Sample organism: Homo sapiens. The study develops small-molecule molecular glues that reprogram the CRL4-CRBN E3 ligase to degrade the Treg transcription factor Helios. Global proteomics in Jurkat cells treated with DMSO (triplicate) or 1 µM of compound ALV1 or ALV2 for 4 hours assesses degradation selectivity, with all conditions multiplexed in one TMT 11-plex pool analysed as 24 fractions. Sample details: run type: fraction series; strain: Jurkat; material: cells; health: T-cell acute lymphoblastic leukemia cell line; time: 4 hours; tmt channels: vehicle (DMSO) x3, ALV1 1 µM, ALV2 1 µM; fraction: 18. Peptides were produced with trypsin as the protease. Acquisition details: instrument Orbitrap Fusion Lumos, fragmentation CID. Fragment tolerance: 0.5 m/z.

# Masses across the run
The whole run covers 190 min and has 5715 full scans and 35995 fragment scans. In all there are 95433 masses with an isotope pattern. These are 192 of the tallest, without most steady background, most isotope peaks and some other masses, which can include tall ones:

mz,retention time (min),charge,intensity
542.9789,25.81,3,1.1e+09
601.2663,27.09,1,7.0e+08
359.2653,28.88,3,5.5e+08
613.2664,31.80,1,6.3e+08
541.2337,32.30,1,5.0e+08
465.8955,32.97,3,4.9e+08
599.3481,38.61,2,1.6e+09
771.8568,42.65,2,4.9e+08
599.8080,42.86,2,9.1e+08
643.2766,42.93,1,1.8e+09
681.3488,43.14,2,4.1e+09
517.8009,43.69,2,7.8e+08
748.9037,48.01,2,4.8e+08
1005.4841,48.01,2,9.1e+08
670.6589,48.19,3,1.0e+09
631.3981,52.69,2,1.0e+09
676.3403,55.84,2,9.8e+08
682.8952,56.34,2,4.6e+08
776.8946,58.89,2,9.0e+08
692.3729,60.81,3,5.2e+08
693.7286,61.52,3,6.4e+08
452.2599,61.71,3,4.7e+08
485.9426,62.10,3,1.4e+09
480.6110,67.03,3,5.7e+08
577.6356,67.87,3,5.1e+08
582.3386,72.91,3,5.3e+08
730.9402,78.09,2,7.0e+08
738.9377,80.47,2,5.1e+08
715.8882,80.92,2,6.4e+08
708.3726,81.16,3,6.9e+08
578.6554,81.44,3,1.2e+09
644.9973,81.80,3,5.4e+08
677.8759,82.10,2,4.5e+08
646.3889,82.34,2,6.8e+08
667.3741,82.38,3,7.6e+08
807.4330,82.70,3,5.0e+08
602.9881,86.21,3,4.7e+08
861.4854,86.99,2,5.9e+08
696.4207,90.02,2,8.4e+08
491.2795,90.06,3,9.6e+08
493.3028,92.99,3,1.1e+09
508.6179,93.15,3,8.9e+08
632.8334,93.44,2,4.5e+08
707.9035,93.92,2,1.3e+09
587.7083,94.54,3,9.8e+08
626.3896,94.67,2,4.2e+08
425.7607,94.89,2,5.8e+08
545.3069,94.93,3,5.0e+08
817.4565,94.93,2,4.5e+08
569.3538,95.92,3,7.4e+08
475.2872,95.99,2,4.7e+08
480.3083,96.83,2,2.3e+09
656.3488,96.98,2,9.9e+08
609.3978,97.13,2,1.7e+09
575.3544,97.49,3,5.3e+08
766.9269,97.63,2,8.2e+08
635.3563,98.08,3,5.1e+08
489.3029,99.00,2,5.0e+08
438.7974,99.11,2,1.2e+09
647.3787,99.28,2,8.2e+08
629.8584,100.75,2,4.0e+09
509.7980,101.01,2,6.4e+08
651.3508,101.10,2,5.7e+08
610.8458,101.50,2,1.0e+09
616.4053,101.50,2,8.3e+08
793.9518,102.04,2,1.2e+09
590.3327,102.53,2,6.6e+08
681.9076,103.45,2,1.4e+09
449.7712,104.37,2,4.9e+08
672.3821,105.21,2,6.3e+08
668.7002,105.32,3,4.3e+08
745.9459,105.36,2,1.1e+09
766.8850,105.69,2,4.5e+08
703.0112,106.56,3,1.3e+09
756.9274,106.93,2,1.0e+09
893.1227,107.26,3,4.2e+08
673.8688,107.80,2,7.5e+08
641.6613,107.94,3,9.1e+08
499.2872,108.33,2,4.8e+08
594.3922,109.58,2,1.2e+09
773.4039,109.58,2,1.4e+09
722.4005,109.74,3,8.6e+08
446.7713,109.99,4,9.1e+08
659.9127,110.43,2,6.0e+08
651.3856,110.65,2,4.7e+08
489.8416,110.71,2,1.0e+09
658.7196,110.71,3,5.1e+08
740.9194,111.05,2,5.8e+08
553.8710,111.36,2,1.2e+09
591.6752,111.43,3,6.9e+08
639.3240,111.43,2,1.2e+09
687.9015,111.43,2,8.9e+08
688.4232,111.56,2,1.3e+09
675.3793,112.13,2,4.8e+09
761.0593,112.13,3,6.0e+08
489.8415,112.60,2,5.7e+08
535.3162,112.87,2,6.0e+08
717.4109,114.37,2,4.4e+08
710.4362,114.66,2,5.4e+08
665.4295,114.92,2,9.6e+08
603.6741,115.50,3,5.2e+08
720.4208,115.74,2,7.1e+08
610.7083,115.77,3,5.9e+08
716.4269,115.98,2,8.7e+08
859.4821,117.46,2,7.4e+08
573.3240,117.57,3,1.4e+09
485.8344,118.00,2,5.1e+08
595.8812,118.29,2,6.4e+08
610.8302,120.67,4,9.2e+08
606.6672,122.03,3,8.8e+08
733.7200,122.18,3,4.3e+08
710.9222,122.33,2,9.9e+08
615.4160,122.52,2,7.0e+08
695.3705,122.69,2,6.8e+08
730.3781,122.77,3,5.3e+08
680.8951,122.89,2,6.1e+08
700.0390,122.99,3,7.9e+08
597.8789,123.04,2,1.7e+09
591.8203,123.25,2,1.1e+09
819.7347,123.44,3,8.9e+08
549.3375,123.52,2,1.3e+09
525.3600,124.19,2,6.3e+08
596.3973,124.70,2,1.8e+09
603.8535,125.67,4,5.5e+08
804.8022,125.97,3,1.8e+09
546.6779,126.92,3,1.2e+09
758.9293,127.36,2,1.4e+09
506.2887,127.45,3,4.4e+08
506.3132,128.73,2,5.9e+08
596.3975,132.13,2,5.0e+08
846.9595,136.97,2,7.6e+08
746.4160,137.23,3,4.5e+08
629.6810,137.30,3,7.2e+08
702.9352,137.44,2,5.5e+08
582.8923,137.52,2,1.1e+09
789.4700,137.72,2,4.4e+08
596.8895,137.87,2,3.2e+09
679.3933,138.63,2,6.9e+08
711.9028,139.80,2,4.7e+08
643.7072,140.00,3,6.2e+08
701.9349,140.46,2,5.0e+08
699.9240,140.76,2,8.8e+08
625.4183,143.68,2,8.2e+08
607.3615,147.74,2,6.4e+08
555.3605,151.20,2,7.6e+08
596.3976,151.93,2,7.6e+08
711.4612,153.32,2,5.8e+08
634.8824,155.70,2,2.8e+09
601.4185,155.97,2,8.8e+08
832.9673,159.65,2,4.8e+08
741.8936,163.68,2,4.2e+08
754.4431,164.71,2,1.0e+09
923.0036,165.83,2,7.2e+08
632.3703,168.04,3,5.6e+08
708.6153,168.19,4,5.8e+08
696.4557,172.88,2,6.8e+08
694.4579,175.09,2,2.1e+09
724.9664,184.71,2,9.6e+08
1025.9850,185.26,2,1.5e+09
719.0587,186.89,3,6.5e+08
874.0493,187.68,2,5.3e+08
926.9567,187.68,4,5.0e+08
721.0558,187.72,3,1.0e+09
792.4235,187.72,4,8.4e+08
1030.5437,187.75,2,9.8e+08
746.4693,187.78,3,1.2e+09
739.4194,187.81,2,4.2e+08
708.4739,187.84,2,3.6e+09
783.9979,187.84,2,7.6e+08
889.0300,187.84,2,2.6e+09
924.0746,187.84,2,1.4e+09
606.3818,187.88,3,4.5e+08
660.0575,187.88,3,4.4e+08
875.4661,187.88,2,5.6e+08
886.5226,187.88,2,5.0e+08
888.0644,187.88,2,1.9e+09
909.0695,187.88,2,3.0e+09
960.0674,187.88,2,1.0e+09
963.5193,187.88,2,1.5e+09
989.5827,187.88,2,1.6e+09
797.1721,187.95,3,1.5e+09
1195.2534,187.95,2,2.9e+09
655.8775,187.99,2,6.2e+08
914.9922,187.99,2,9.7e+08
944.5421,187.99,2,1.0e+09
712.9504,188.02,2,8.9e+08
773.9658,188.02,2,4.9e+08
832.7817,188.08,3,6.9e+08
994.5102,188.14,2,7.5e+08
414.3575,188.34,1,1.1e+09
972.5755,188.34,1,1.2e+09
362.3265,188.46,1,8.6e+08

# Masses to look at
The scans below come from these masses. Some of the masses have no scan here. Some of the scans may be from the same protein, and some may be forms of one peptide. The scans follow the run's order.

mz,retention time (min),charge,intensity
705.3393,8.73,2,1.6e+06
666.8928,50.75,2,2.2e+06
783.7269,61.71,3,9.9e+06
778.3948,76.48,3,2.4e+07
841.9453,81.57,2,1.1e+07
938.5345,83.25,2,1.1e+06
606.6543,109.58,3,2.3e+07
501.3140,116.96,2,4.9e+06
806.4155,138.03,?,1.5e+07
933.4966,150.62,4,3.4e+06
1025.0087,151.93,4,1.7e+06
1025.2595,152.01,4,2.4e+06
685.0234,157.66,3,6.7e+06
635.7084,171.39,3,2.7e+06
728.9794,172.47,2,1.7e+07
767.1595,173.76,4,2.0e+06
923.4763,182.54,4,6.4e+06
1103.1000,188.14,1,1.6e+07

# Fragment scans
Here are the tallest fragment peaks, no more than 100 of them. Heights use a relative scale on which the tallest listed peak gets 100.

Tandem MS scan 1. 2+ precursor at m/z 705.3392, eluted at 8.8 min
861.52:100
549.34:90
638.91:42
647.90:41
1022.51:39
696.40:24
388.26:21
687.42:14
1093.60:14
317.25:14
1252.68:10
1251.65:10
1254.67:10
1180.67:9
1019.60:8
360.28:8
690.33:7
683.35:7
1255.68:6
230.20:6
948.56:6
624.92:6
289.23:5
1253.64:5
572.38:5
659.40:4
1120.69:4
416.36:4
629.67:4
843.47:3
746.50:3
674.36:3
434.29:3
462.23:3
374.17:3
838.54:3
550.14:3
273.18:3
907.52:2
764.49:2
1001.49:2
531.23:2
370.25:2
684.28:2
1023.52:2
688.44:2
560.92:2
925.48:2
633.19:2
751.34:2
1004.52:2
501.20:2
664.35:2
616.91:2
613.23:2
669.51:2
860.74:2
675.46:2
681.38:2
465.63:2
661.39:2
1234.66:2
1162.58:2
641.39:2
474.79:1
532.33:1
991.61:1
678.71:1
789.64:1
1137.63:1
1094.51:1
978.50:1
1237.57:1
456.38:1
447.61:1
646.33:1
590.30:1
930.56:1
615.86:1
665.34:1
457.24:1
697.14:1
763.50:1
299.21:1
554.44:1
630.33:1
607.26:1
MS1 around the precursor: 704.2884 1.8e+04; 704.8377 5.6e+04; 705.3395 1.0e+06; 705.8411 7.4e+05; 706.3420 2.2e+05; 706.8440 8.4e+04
Fragment assignments:
- 462.23: y4
- 549.34: y5
- 838.54: y8
- 925.48: y9
- 1022.51: y10
- 1093.60: y11
- 317.25: b1
- 388.26: b2
- 572.38: b4
- 659.40: b5
- 746.50: b6
- 861.52: b7
- 948.56: b8
- 1019.60: b9
- 1120.69: b10
- 638.91: b11²⁺
- 273.18: y2-NH3
- 374.17: y3-NH3
- 531.23: y5-H2O
- 907.52: y9-H2O
- 370.25: b2-H2O
- 843.47: b7-H2O
- 1001.49: b9-H2O
- 289.23: a1
- 360.28: a2
- 696.40: parent-H2O²⁺
- 550.14: y5 isotope
- 1023.52: y10 isotope
- 1094.51: y11 isotope
Best hit: (tmt)-SAPSSSDSATRD
ID confidence: confident

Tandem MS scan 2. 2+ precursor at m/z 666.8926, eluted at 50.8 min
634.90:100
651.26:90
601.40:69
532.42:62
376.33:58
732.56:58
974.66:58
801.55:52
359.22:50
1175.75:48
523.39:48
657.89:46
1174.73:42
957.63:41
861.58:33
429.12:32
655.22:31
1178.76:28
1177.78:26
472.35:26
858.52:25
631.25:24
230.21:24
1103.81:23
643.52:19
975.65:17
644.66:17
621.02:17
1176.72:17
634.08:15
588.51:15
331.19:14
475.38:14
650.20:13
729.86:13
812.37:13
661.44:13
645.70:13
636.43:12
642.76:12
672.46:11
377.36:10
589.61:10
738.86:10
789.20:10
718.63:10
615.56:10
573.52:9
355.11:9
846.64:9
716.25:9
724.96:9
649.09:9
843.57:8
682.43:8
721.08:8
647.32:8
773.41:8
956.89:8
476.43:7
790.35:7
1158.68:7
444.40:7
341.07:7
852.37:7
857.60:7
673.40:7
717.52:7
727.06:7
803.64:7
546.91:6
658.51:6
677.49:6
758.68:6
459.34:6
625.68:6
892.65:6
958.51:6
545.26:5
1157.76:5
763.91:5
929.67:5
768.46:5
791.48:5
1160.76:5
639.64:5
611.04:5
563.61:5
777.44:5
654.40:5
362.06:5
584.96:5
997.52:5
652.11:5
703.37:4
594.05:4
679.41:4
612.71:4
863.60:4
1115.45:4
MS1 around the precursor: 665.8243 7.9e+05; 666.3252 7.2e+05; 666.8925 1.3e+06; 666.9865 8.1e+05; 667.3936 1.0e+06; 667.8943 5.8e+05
Fragment assignments:
- 376.33: y1
- 475.38: y2
- 532.42: y3
- 661.44: y4
- 732.56: y5
- 861.58: y6
- 974.66: y7
- 359.22: b1
- 472.35: b2
- 601.40: b3
- 672.46: b4
- 801.55: b5
- 858.52: b6
- 957.63: b7
- 643.52: y4-H2O
- 843.57: y6-H2O
- 654.40: b4-H2O
- 444.40: a2
- 573.52: a3
- 331.19: y4²⁺ or a1
- 657.89: parent-H2O²⁺
- 377.36: y1 isotope
- 673.40: b4 isotope
- 958.51: b7 isotope
- 975.65: y7 isotope
Best hit: (tmt)-ELEAEGVK(tmt)
ID confidence: confident

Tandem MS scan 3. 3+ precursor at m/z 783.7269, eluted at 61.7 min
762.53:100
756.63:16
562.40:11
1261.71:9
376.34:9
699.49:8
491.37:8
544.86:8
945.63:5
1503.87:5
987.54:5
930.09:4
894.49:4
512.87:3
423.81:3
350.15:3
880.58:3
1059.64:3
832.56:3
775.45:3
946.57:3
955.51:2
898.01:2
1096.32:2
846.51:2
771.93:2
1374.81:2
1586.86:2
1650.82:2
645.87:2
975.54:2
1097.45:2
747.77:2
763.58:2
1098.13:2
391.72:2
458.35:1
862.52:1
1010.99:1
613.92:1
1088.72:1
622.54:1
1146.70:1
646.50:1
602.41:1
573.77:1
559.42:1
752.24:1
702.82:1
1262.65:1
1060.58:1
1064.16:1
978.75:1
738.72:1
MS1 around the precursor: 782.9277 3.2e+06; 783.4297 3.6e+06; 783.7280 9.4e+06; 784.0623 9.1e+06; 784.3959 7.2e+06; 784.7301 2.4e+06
Fragment assignments:
- 376.34: y1
- 491.37: y2
- 562.40: y3
- 699.49: y4
- 846.51: y5
- 423.81: y5²⁺
- 975.54: y6
- 544.86: y7²⁺
- 645.87: y9²⁺
- 458.35: b2
- 559.42: b3
- 775.45: b5
- 832.56: b6
- 945.63: b7
- 1059.64: b8
- 1146.70: b9
- 1261.71: b10
- 1374.81: b11
- 1503.87: b12
- 1650.82: b13
- 894.49: b14²⁺
- 930.09: b15²⁺
- 987.54: b16²⁺
- 1060.58: b8 isotope
- 1262.65: b10 isotope
Best hit: (tmt)-VETSEGLNSDLEM(ox)HADK(tmt)
ID confidence: confident

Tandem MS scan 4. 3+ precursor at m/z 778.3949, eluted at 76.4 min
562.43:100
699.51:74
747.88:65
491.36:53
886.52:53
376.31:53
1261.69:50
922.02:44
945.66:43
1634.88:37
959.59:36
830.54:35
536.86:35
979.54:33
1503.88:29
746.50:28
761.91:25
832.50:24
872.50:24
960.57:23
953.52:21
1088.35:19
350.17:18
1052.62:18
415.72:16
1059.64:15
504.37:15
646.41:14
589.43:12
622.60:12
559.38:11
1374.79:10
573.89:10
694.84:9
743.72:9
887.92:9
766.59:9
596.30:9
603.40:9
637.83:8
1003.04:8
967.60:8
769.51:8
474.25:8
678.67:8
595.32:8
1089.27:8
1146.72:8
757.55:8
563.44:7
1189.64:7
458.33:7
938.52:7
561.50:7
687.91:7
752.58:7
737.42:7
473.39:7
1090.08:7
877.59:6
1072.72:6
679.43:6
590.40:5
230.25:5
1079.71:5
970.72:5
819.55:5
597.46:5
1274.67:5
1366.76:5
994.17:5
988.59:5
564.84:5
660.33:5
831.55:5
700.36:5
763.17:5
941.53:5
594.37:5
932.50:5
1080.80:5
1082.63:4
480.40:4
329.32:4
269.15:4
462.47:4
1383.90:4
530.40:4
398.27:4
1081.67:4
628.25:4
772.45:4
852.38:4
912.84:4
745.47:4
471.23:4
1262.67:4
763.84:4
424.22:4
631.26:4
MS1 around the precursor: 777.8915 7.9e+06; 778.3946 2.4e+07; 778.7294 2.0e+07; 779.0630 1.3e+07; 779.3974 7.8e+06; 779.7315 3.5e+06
Against scan 3, this peptide measures about 16.00 Da lighter. The peaks in common include that scan's b9, b10, b11, b12, y1, y2, y3 and y4. Moved by the same mass, divided by the ion's charge: scan 3's b13 to 1634.88, b14²⁺ to 886.52, b15²⁺ to 922.02, b16²⁺ to 979.54, y5 to 830.54.
Fragment assignments:
- 376.31: y1
- 491.36: y2
- 562.43: y3
- 699.51: y4
- 830.54: y5
- 415.72: y5²⁺
- 959.59: y6
- 480.40: y6²⁺
- 1072.72: y7
- 536.86: y7²⁺
- 594.37: y8²⁺
- 1274.67: y9
- 637.83: y9²⁺
- 694.84: y10²⁺
- 887.92: y14²⁺
- 938.52: y15²⁺
- 1003.04: y16²⁺
- 329.32: b1
- 458.33: b2
- 559.38: b3
- 646.41: b4
- 832.50: b6
- 945.66: b7
- 1059.64: b8
- 530.40: b8²⁺
- 1146.72: b9
- 573.89: b9²⁺
- 1261.69: b10
- 1374.79: b11
- 687.91: b11²⁺
- 1503.88: b12
- 752.58: b12²⁺
- 1634.88: b13
- 886.52: b14²⁺
- 922.02: b15²⁺
- 979.54: b16²⁺
- 941.53: y6-H2O
- 757.55: b5-H2O
- 564.84: b9-H2O²⁺
- 622.60: b10-H2O²⁺
- 743.72: b12-H2O²⁺
- 563.44: y3 isotope
- 700.36: y4 isotope
- 831.55: y5 isotope
- 960.57: y6 isotope
- 1262.67: b10 isotope
Best hit: (tmt)-VETSEGLNSDLEMHADK(tmt)
ID confidence: confident

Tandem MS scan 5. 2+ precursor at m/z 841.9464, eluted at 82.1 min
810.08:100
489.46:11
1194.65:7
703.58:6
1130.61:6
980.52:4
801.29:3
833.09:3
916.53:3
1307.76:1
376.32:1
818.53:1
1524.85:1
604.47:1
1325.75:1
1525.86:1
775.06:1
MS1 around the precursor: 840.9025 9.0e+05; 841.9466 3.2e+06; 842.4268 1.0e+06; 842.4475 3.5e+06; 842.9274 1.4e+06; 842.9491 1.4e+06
Fragment assignments:
- 376.32: y1
- 489.46: y2
- 604.47: y3
- 703.58: y4
- 818.53: y5
- 1325.75: y9
- 980.52: b6
- 1194.65: b8
- 833.09: parent-H2O²⁺
Best hit: (tmt)-QC(cam)SM(ox)LDVDLK(tmt)
ID confidence: confident

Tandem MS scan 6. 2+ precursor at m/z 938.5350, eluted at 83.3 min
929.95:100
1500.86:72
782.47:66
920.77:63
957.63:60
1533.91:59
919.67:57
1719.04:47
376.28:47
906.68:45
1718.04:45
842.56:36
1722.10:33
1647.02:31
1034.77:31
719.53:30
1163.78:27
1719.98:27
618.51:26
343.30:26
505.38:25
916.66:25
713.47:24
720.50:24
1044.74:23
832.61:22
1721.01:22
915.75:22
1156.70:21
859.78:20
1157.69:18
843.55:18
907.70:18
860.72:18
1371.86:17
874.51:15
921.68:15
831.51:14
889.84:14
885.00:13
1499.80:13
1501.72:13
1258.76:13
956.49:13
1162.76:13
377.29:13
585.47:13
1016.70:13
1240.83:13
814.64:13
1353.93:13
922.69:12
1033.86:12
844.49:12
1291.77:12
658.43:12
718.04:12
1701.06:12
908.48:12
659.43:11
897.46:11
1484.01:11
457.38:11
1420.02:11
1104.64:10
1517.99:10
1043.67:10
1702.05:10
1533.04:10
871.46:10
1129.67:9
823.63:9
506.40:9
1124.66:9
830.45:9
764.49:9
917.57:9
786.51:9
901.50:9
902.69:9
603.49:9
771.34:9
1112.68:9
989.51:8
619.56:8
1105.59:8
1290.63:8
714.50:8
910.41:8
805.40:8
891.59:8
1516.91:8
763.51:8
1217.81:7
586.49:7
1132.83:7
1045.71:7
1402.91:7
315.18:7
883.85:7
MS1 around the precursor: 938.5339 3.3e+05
Fragment assignments:
- 376.28: y1
- 505.38: y2
- 618.51: y3
- 719.53: y4
- 832.61: y5
- 919.67: y6
- 1034.77: y7
- 1163.78: y8
- 1291.77: y9
- 1533.91: y11
- 343.30: b1
- 457.38: b2
- 585.47: b3
- 713.47: b4
- 842.56: b5
- 957.63: b6
- 1044.74: b7
- 1258.76: b9
- 1371.86: b10
- 1500.86: b11
- 1402.91: y10-NH3
- 1516.91: y11-NH3
- 1240.83: b9-H2O
- 1129.67: a8
- 814.64: y5-H2O or a5
- 929.95: parent-H2O²⁺
- 377.29: y1 isotope
- 506.40: y2 isotope
- 619.56: y3 isotope
- 714.50: b4 isotope
- 843.55: b5 isotope
- 1045.71: b7 isotope
- 1501.72: b11 isotope
Best hit: (tmt)-INQQEN(deam)SLTLEK(tmt)
ID confidence: leaning
Other candidates: (tmt)-INQQENSLTLEK(tmt) at M+1 (doubtful)
The 1 Da shift has two readings: isotope or deamidation.

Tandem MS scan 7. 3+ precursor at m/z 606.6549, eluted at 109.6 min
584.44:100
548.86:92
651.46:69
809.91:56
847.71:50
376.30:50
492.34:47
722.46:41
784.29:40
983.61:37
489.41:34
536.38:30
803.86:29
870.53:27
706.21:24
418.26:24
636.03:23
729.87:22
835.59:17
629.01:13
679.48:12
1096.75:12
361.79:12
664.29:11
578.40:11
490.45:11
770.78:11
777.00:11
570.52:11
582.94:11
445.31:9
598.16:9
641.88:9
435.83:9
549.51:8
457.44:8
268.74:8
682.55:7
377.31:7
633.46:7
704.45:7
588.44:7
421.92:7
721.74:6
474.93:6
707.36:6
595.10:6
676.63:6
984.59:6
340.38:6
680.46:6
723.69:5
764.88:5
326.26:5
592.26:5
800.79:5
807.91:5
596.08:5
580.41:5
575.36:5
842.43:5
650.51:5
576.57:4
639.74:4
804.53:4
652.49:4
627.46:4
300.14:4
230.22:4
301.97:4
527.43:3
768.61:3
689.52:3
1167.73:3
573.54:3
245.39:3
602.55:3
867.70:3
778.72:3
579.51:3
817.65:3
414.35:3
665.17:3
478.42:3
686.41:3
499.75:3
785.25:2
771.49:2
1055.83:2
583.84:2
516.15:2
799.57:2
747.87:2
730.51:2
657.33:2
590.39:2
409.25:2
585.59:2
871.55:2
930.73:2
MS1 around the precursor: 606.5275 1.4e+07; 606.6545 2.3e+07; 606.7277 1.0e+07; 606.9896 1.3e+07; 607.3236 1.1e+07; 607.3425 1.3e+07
Fragment assignments:
- 376.30: y1
- 536.38: y2
- 268.74: y2²⁺
- 651.46: y3
- 722.46: y4
- 361.79: y4²⁺
- 835.59: y5
- 418.26: y5²⁺
- 474.93: y6²⁺
- 870.53: b5
- 435.83: b5²⁺
- 983.61: b6
- 492.34: b6²⁺
- 1096.75: b7
- 548.86: b7²⁺
- 1167.73: b8
- 584.44: b8²⁺
- 641.88: b9²⁺
- 704.45: y4-H2O
- 679.48: a4
- 377.31: y1 isotope
- 652.49: y3 isotope
- 871.55: b5 isotope
- 984.59: b6 isotope
Best hit: (tmt)-AYQDYILADC(cam)K(tmt)
ID confidence: confident

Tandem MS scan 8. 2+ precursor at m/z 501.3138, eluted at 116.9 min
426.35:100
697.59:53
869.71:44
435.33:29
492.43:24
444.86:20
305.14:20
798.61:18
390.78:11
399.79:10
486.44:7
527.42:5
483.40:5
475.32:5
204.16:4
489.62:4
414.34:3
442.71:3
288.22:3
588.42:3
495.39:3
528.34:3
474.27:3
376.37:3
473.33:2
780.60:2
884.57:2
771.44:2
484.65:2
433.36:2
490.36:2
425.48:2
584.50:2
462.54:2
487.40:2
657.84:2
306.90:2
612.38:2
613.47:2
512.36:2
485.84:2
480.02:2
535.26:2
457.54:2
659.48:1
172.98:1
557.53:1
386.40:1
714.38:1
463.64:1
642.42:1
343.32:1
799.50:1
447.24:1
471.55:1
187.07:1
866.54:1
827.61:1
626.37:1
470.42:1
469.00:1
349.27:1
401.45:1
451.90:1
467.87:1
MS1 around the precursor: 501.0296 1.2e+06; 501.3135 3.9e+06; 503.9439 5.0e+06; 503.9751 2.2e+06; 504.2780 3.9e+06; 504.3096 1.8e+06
Fragment assignments:
- 204.16: y2
- 305.14: y3
- 475.32: y5
- 588.42: y6
- 414.34: b2
- 527.42: b3
- 697.59: b5
- 798.61: b6
- 869.71: b7
- 288.22: y3-NH3
- 780.60: b6-H2O
- 492.43: parent-H2O²⁺
- 799.50: b6 isotope
Best hit: (tmt)-LAIGITAN
ID confidence: confident

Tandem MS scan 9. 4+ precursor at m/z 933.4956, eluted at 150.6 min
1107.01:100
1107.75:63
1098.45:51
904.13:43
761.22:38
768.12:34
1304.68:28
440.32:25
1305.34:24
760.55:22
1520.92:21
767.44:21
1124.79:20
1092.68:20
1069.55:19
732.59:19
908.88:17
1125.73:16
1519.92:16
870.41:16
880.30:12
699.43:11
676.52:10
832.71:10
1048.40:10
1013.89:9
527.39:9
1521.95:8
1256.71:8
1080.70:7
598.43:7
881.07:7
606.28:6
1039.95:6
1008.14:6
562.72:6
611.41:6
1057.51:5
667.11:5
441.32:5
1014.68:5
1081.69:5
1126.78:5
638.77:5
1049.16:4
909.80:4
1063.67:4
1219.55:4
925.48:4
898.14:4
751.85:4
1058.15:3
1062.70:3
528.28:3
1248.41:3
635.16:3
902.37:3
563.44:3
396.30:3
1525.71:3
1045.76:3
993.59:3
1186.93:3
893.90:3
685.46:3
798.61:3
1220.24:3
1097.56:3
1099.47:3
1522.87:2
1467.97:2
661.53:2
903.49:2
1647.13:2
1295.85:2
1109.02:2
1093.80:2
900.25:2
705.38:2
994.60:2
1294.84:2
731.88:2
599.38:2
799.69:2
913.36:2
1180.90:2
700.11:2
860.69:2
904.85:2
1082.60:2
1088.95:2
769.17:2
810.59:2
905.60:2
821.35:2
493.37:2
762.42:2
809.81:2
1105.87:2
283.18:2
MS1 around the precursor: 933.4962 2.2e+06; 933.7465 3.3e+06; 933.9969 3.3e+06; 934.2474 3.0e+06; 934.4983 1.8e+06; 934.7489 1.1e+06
Fragment assignments:
- 440.32: y4
- 527.39: y5
- 598.43: y6
- 798.61: y8
- 1124.79: y11
- 1294.84: y13
- 1519.92: y15
- 760.55: y15²⁺
- 767.44: b13²⁺
- 880.30: b15²⁺
- 908.88: b16²⁺
- 1013.89: b18²⁺
- 1107.01: b20²⁺
- 1304.68: b24²⁺
- 1107.75: y11-NH3
- 1092.68: b8-H2O
- 1048.40: b19-H2O²⁺
- 441.32: y4 isotope
- 528.28: y5 isotope
- 599.38: y6 isotope
- 1093.80: b8-H2O isotope
- 1125.73: y11 isotope
Best hit: (tmt)-VSGEEELHTGPPAPQGPLSVPQGLPTQSLASPPAR
ID confidence: confident

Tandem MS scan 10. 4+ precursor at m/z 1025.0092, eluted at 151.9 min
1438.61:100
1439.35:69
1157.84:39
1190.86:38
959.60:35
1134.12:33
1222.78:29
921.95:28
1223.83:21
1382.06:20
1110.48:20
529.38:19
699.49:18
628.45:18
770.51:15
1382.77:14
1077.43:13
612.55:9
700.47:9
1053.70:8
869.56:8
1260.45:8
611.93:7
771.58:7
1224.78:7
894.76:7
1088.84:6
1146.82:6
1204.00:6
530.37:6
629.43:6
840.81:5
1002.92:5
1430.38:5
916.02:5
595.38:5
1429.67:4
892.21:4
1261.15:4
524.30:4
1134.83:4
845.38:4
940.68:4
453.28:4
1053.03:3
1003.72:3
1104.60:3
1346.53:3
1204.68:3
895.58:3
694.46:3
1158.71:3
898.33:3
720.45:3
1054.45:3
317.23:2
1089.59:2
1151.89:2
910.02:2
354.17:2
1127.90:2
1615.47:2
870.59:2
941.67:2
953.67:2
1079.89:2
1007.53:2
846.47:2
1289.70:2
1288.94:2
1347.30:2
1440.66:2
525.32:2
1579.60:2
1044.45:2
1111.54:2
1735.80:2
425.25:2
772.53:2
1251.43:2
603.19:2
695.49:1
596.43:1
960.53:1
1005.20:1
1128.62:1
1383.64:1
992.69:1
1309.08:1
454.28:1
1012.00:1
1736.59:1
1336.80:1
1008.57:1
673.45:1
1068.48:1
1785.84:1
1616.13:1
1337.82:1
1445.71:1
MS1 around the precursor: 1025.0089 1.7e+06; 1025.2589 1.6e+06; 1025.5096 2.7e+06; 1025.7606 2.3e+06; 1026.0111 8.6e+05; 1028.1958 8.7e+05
Fragment assignments:
- 317.23: y3
- 529.38: y5
- 628.45: y6
- 699.49: y7
- 869.56: y9
- 940.68: y10
- 1222.78: y14
- 611.93: y14²⁺
- 673.45: b4
- 1382.06: b24²⁺
- 1438.61: b25²⁺
- 921.95: y29-H2O³⁺
- 770.51: y8 or b5
- 530.37: y5 isotope
- 629.43: y6 isotope
- 700.47: y7 isotope
- 870.59: y9 isotope
- 941.67: y10 isotope
- 1223.83: y14 isotope
Best hit: (tmt)-TQTLPSENSEESRVESTADDLGDALPGGAAVAAVPDAAR
ID confidence: confident

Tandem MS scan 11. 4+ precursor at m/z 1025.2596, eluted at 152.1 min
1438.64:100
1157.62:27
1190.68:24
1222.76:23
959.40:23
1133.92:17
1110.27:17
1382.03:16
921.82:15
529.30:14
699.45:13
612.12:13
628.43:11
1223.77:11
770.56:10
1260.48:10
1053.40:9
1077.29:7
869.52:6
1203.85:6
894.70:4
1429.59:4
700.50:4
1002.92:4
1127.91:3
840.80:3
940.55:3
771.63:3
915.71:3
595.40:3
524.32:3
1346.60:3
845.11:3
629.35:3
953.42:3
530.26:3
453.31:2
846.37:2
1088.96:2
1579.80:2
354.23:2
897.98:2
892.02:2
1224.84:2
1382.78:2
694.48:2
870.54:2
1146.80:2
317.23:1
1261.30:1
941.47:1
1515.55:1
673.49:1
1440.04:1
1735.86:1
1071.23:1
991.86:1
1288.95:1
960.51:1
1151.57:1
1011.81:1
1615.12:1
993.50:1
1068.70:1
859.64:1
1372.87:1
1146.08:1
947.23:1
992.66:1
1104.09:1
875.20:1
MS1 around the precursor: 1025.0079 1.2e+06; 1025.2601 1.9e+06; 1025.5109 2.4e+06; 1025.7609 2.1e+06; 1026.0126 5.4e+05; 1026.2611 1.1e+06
Compared with scan 10, this peptide measures about 1.00 Da heavier. Shared peaks include that scan's b25²⁺, y5, y6, y7, y9, y10, y14 and y14²⁺.
Fragment assignments:
- 529.30: y5
- 628.43: y6
- 699.45: y7
- 869.52: y9
- 940.55: y10
- 1222.76: y14
- 612.12: y14²⁺
- 1110.27: y34³⁺
- 673.49: b4
- 959.40: b15²⁺
- 1002.92: b16²⁺
- 1053.40: b17²⁺
- 1088.96: b18²⁺
- 1260.48: b21²⁺
- 1346.60: b23²⁺
- 1438.64: b25²⁺
- 1579.80: b29²⁺
- 770.56: b5 or y8
- 530.26: y5 isotope
- 629.35: y6 isotope
- 700.50: y7 isotope
- 870.54: y9 isotope
- 941.47: y10 isotope
- 1223.77: y14 isotope
Best hit: (tmt)-TQTLPSEN(deam)SEESRVESTADDLGDALPGGAAVAAVPDAAR
ID confidence: leaning
Other candidates: (tmt)-TQ(deam)TLPSENSEESRVESTADDLGDALPGGAAVAAVPDAAR (doubtful)

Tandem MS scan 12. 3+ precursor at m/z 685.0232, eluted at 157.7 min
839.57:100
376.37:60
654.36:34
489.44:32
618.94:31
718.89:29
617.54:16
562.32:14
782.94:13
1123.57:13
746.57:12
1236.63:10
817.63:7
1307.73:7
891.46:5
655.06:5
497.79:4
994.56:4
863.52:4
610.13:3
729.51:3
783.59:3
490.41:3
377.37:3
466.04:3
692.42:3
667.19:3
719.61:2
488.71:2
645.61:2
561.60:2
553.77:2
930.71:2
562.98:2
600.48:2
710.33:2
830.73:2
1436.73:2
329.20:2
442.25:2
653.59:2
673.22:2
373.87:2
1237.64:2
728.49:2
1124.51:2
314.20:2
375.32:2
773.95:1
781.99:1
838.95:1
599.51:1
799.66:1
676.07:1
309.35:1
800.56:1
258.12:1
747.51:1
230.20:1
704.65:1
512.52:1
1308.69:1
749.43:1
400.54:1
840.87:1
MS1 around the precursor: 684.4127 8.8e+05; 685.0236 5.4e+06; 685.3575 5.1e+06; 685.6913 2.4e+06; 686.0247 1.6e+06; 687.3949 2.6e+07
Fragment assignments:
- 376.37: y1
- 489.44: y2
- 617.54: y3
- 746.57: y4
- 817.63: y5
- 466.04: y6²⁺
- 692.42: b4
- 863.52: b6
- 994.56: b7
- 497.79: b7²⁺
- 1123.57: b8
- 562.32: b8²⁺
- 1236.63: b9
- 618.94: b9²⁺
- 1307.73: b10
- 654.36: b10²⁺
- 1436.73: b11
- 718.89: b11²⁺
- 782.94: b12²⁺
- 839.57: b13²⁺
- 729.51: y4-NH3
- 610.13: b9-H2O²⁺
- 645.61: b10-H2O²⁺
- 377.37: y1 isotope
- 490.41: y2 isotope
- 747.51: y4 isotope
- 1124.51: b8 isotope
- 1237.64: b9 isotope
- 1308.69: b10 isotope
Best hit: (tmt)-AEMMGNMELAEQLK(tmt)
ID confidence: confident

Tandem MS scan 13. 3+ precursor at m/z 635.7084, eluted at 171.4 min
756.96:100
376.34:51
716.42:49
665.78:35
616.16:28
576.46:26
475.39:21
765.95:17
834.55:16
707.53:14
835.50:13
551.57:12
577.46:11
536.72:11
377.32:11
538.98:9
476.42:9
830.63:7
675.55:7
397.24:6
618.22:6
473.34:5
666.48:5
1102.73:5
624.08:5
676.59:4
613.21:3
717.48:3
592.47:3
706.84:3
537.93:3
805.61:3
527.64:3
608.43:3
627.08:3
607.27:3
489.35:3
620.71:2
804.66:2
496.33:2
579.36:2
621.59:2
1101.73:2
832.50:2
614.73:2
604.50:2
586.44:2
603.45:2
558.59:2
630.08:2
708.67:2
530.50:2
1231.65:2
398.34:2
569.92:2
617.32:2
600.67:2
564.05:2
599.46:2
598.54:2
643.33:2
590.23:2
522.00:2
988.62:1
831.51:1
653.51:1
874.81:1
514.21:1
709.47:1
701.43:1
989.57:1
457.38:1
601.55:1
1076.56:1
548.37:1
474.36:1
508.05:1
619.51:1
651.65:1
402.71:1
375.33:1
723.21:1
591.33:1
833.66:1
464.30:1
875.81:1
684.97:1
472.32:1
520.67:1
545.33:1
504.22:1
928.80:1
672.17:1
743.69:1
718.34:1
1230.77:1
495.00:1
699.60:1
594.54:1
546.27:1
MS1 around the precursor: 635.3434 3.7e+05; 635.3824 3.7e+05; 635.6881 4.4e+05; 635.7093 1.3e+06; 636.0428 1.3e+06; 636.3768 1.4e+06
Fragment assignments:
- 376.34: y1
- 475.39: y2
- 576.46: y3
- 675.55: y4
- 804.66: y5
- 536.72: y8²⁺
- 834.55: b5
- 1101.73: b8
- 551.57: b8²⁺
- 616.16: b9²⁺
- 665.78: b10²⁺
- 377.32: y1 isotope
- 476.42: y2 isotope
- 577.46: y3 isotope
Best hit: (tmt)-LQ(deam)QSFPGIEVTVK(tmt)
ID confidence: fairly confident
Other candidates: (tmt)-LQQ(deam)SFPGIEVTVK(tmt) (doubtful)
Same sequence; the site is what is uncertain.

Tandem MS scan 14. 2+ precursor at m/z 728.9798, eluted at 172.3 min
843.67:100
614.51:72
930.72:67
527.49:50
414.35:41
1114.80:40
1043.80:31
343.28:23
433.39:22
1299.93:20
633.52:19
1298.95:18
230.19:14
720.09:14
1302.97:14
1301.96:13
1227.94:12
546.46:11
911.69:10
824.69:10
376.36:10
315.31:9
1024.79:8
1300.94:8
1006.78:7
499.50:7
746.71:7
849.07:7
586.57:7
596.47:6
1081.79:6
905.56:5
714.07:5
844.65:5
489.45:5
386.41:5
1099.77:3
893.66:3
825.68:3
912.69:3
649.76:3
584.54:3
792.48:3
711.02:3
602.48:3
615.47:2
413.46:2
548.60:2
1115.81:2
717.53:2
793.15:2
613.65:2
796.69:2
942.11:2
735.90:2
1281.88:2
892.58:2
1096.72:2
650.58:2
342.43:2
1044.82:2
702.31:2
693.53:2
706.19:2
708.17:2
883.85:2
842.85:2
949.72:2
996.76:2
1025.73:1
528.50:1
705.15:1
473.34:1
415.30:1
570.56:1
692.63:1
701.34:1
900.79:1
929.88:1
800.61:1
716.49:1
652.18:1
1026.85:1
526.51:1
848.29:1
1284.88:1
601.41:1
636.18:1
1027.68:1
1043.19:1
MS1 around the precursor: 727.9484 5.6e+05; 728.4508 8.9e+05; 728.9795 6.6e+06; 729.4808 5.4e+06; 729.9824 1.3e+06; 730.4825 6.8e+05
Fragment assignments:
- 376.36: y1
- 433.39: y2
- 546.46: y3
- 633.52: y4
- 746.71: y5
- 843.67: y6
- 930.72: y7
- 1043.80: y8
- 1114.80: y9
- 343.28: b1
- 414.35: b2
- 527.49: b3
- 614.51: b4
- 824.69: b6
- 911.69: b7
- 1024.79: b8
- 1081.79: b9
- 596.47: b4-H2O
- 893.66: b7-H2O
- 1006.78: b8-H2O
- 315.31: a1
- 386.41: a2
- 499.50: a3
- 586.57: a4
- 796.69: a6
- 720.09: parent-H2O²⁺
- 844.65: y6 isotope
- 1044.82: y8 isotope
- 1115.81: y9 isotope
Best hit: (tmt)-LALSPLSLGK(tmt)
ID confidence: confident

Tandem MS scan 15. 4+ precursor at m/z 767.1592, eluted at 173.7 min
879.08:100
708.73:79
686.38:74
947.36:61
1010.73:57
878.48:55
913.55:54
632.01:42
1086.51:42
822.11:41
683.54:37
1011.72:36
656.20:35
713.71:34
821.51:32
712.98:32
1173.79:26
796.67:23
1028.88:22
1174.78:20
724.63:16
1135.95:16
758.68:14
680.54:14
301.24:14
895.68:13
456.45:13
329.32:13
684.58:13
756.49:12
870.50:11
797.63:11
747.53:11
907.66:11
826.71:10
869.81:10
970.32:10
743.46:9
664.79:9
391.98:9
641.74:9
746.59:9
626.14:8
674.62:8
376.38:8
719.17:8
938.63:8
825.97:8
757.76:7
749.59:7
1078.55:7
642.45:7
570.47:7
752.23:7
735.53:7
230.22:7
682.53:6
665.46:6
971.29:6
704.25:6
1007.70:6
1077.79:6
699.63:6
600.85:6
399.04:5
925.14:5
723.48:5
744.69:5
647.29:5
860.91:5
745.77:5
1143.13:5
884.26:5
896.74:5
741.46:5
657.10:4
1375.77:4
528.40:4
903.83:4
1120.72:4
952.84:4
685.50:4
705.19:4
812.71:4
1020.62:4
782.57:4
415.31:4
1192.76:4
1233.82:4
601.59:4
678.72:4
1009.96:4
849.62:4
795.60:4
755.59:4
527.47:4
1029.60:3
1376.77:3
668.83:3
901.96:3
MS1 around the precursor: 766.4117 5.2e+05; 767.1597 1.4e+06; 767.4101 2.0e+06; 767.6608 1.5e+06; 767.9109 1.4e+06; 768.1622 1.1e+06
Fragment assignments:
- 376.38: y1
- 782.57: y4
- 391.98: y4²⁺
- 456.45: y5²⁺
- 708.73: y9²⁺
- 821.51: y11²⁺
- 878.48: y12²⁺
- 947.36: y13²⁺
- 632.01: y13³⁺
- 1028.88: y14²⁺
- 686.38: y14³⁺
- 1086.51: y15²⁺
- 724.63: y15³⁺
- 1135.95: y16²⁺
- 913.55: y21³⁺
- 329.32: b1
- 570.47: b4
- 683.54: b5
- 796.67: b6
- 895.68: b7
- 1010.73: b8
- 1173.79: b9
- 656.20: b10²⁺
- 712.98: b11²⁺
- 301.24: a1
- 869.81: b14²⁺ or y12-H2O²⁺
- 684.58: b5 isotope
- 797.63: b6 isotope
- 896.74: b7 isotope
- 1011.72: b8 isotope
- 1174.78: b9 isotope
Best hit: (tmt)-VPSGLIVDYHNLLSQC(cam)EESYRK(tmt)
ID confidence: confident

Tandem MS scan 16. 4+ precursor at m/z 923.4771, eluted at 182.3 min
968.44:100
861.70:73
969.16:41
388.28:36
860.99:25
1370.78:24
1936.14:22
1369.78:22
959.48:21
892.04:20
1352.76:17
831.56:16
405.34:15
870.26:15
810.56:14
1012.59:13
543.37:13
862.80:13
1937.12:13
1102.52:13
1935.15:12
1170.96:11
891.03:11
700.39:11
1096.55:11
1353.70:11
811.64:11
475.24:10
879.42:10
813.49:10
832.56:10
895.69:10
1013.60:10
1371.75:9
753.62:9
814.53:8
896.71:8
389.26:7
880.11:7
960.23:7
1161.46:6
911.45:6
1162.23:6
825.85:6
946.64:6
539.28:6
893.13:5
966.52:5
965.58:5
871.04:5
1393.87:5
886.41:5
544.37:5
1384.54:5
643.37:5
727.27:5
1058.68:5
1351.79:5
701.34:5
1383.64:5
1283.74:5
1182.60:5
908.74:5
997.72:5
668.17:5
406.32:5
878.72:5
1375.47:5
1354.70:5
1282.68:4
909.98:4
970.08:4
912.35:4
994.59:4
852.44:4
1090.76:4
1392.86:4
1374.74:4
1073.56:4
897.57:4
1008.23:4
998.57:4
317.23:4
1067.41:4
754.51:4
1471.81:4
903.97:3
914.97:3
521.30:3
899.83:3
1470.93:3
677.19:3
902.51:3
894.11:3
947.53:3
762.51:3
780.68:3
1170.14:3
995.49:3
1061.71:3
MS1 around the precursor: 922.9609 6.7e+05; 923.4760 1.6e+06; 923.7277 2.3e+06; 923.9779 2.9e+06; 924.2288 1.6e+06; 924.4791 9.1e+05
Fragment assignments:
- 388.28: y4
- 475.24: y5
- 643.37: y7
- 700.39: y8
- 1352.76: y15
- 317.23: b1
- 543.37: b3
- 753.62: b5
- 810.56: b6
- 1935.15: b17
- 968.44: b17²⁺
- 895.69: a7
- 389.26: y4 isotope
- 544.37: b3 isotope
- 701.34: y8 isotope
- 754.51: b5 isotope
- 1353.70: y15 isotope
Best hit: (tmt)-SPEPLGLPQSQSAQALTPPPIPNGSAPEGPASPGSQ
ID confidence: fairly confident

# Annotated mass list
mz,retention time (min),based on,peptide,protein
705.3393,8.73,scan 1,(tmt)-SAPSSSDSATRD,PPP6R1
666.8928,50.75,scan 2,(tmt)-ELEAEGVK(tmt),MICAL1
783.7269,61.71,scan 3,(tmt)-VETSEGLNSDLEM(ox)HADK(tmt),CENPF
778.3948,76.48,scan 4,(tmt)-VETSEGLNSDLEMHADK(tmt),CENPF
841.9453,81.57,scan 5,(tmt)-QC(cam)SM(ox)LDVDLK(tmt),ROCK1
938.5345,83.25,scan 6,(tmt)-INQQEN(deam)SLTLEK(tmt) (uncertain),CENPF
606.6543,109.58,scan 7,(tmt)-AYQDYILADC(cam)K(tmt),SHCBP1
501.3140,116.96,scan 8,(tmt)-LAIGITAN,MICAL1
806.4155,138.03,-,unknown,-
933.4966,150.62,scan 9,(tmt)-VSGEEELHTGPPAPQGPLSVPQGLPTQSLASPPAR,PPP6R1
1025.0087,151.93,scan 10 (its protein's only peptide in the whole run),(tmt)-TQTLPSENSEESRVESTADDLGDALPGGAAVAAVPDAAR,RIOX1 (rests on one peptide)
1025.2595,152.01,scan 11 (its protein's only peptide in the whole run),(tmt)-TQTLPSEN(deam)SEESRVESTADDLGDALPGGAAVAAVPDAAR (uncertain),RIOX1 (rests on one peptide)
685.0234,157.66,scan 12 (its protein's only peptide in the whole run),(tmt)-AEMMGNMELAEQLK(tmt),CWF19L2 (rests on one peptide)
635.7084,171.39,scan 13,(tmt)-LQ(deam)QSFPGIEVTVK(tmt) (site uncertain),RNASEH2A
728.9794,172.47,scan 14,(tmt)-LALSPLSLGK(tmt),CENPF
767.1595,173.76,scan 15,(tmt)-VPSGLIVDYHNLLSQC(cam)EESYRK(tmt),SHCBP1
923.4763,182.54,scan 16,(tmt)-SPEPLGLPQSQSAQALTPPPIPNGSAPEGPASPGSQ,PPP6R1
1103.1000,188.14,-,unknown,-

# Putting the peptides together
- Scans 1, 9 and 16: 3 peptides of Serine/threonine-protein phosphatase 6 regulatory subunit 1 (PPP6R1, Q9UPN7). These scans cover residues 729-763, 813-824 and 846-881 of its 881 residues.
- Scans 2 and 8: 2 peptides of [F-actin]-monooxygenase MICAL1 (MICAL1, Q8TDZ2). These scans cover residues 236-243 and 944-951 of its 1067 residues.
- Scans 3, 4, 6 and 14: 3 peptides of Centromere protein F (CENPF, P49454). These scans cover residues 544-555, 1860-1876 and 3020-3029 of its 3114 residues.
- Scans 7 and 15: 2 peptides of SHC SH2 domain-binding protein 1 (SHCBP1, Q8NEM2). These scans cover residues 84-94 and 239-260 of its 672 residues.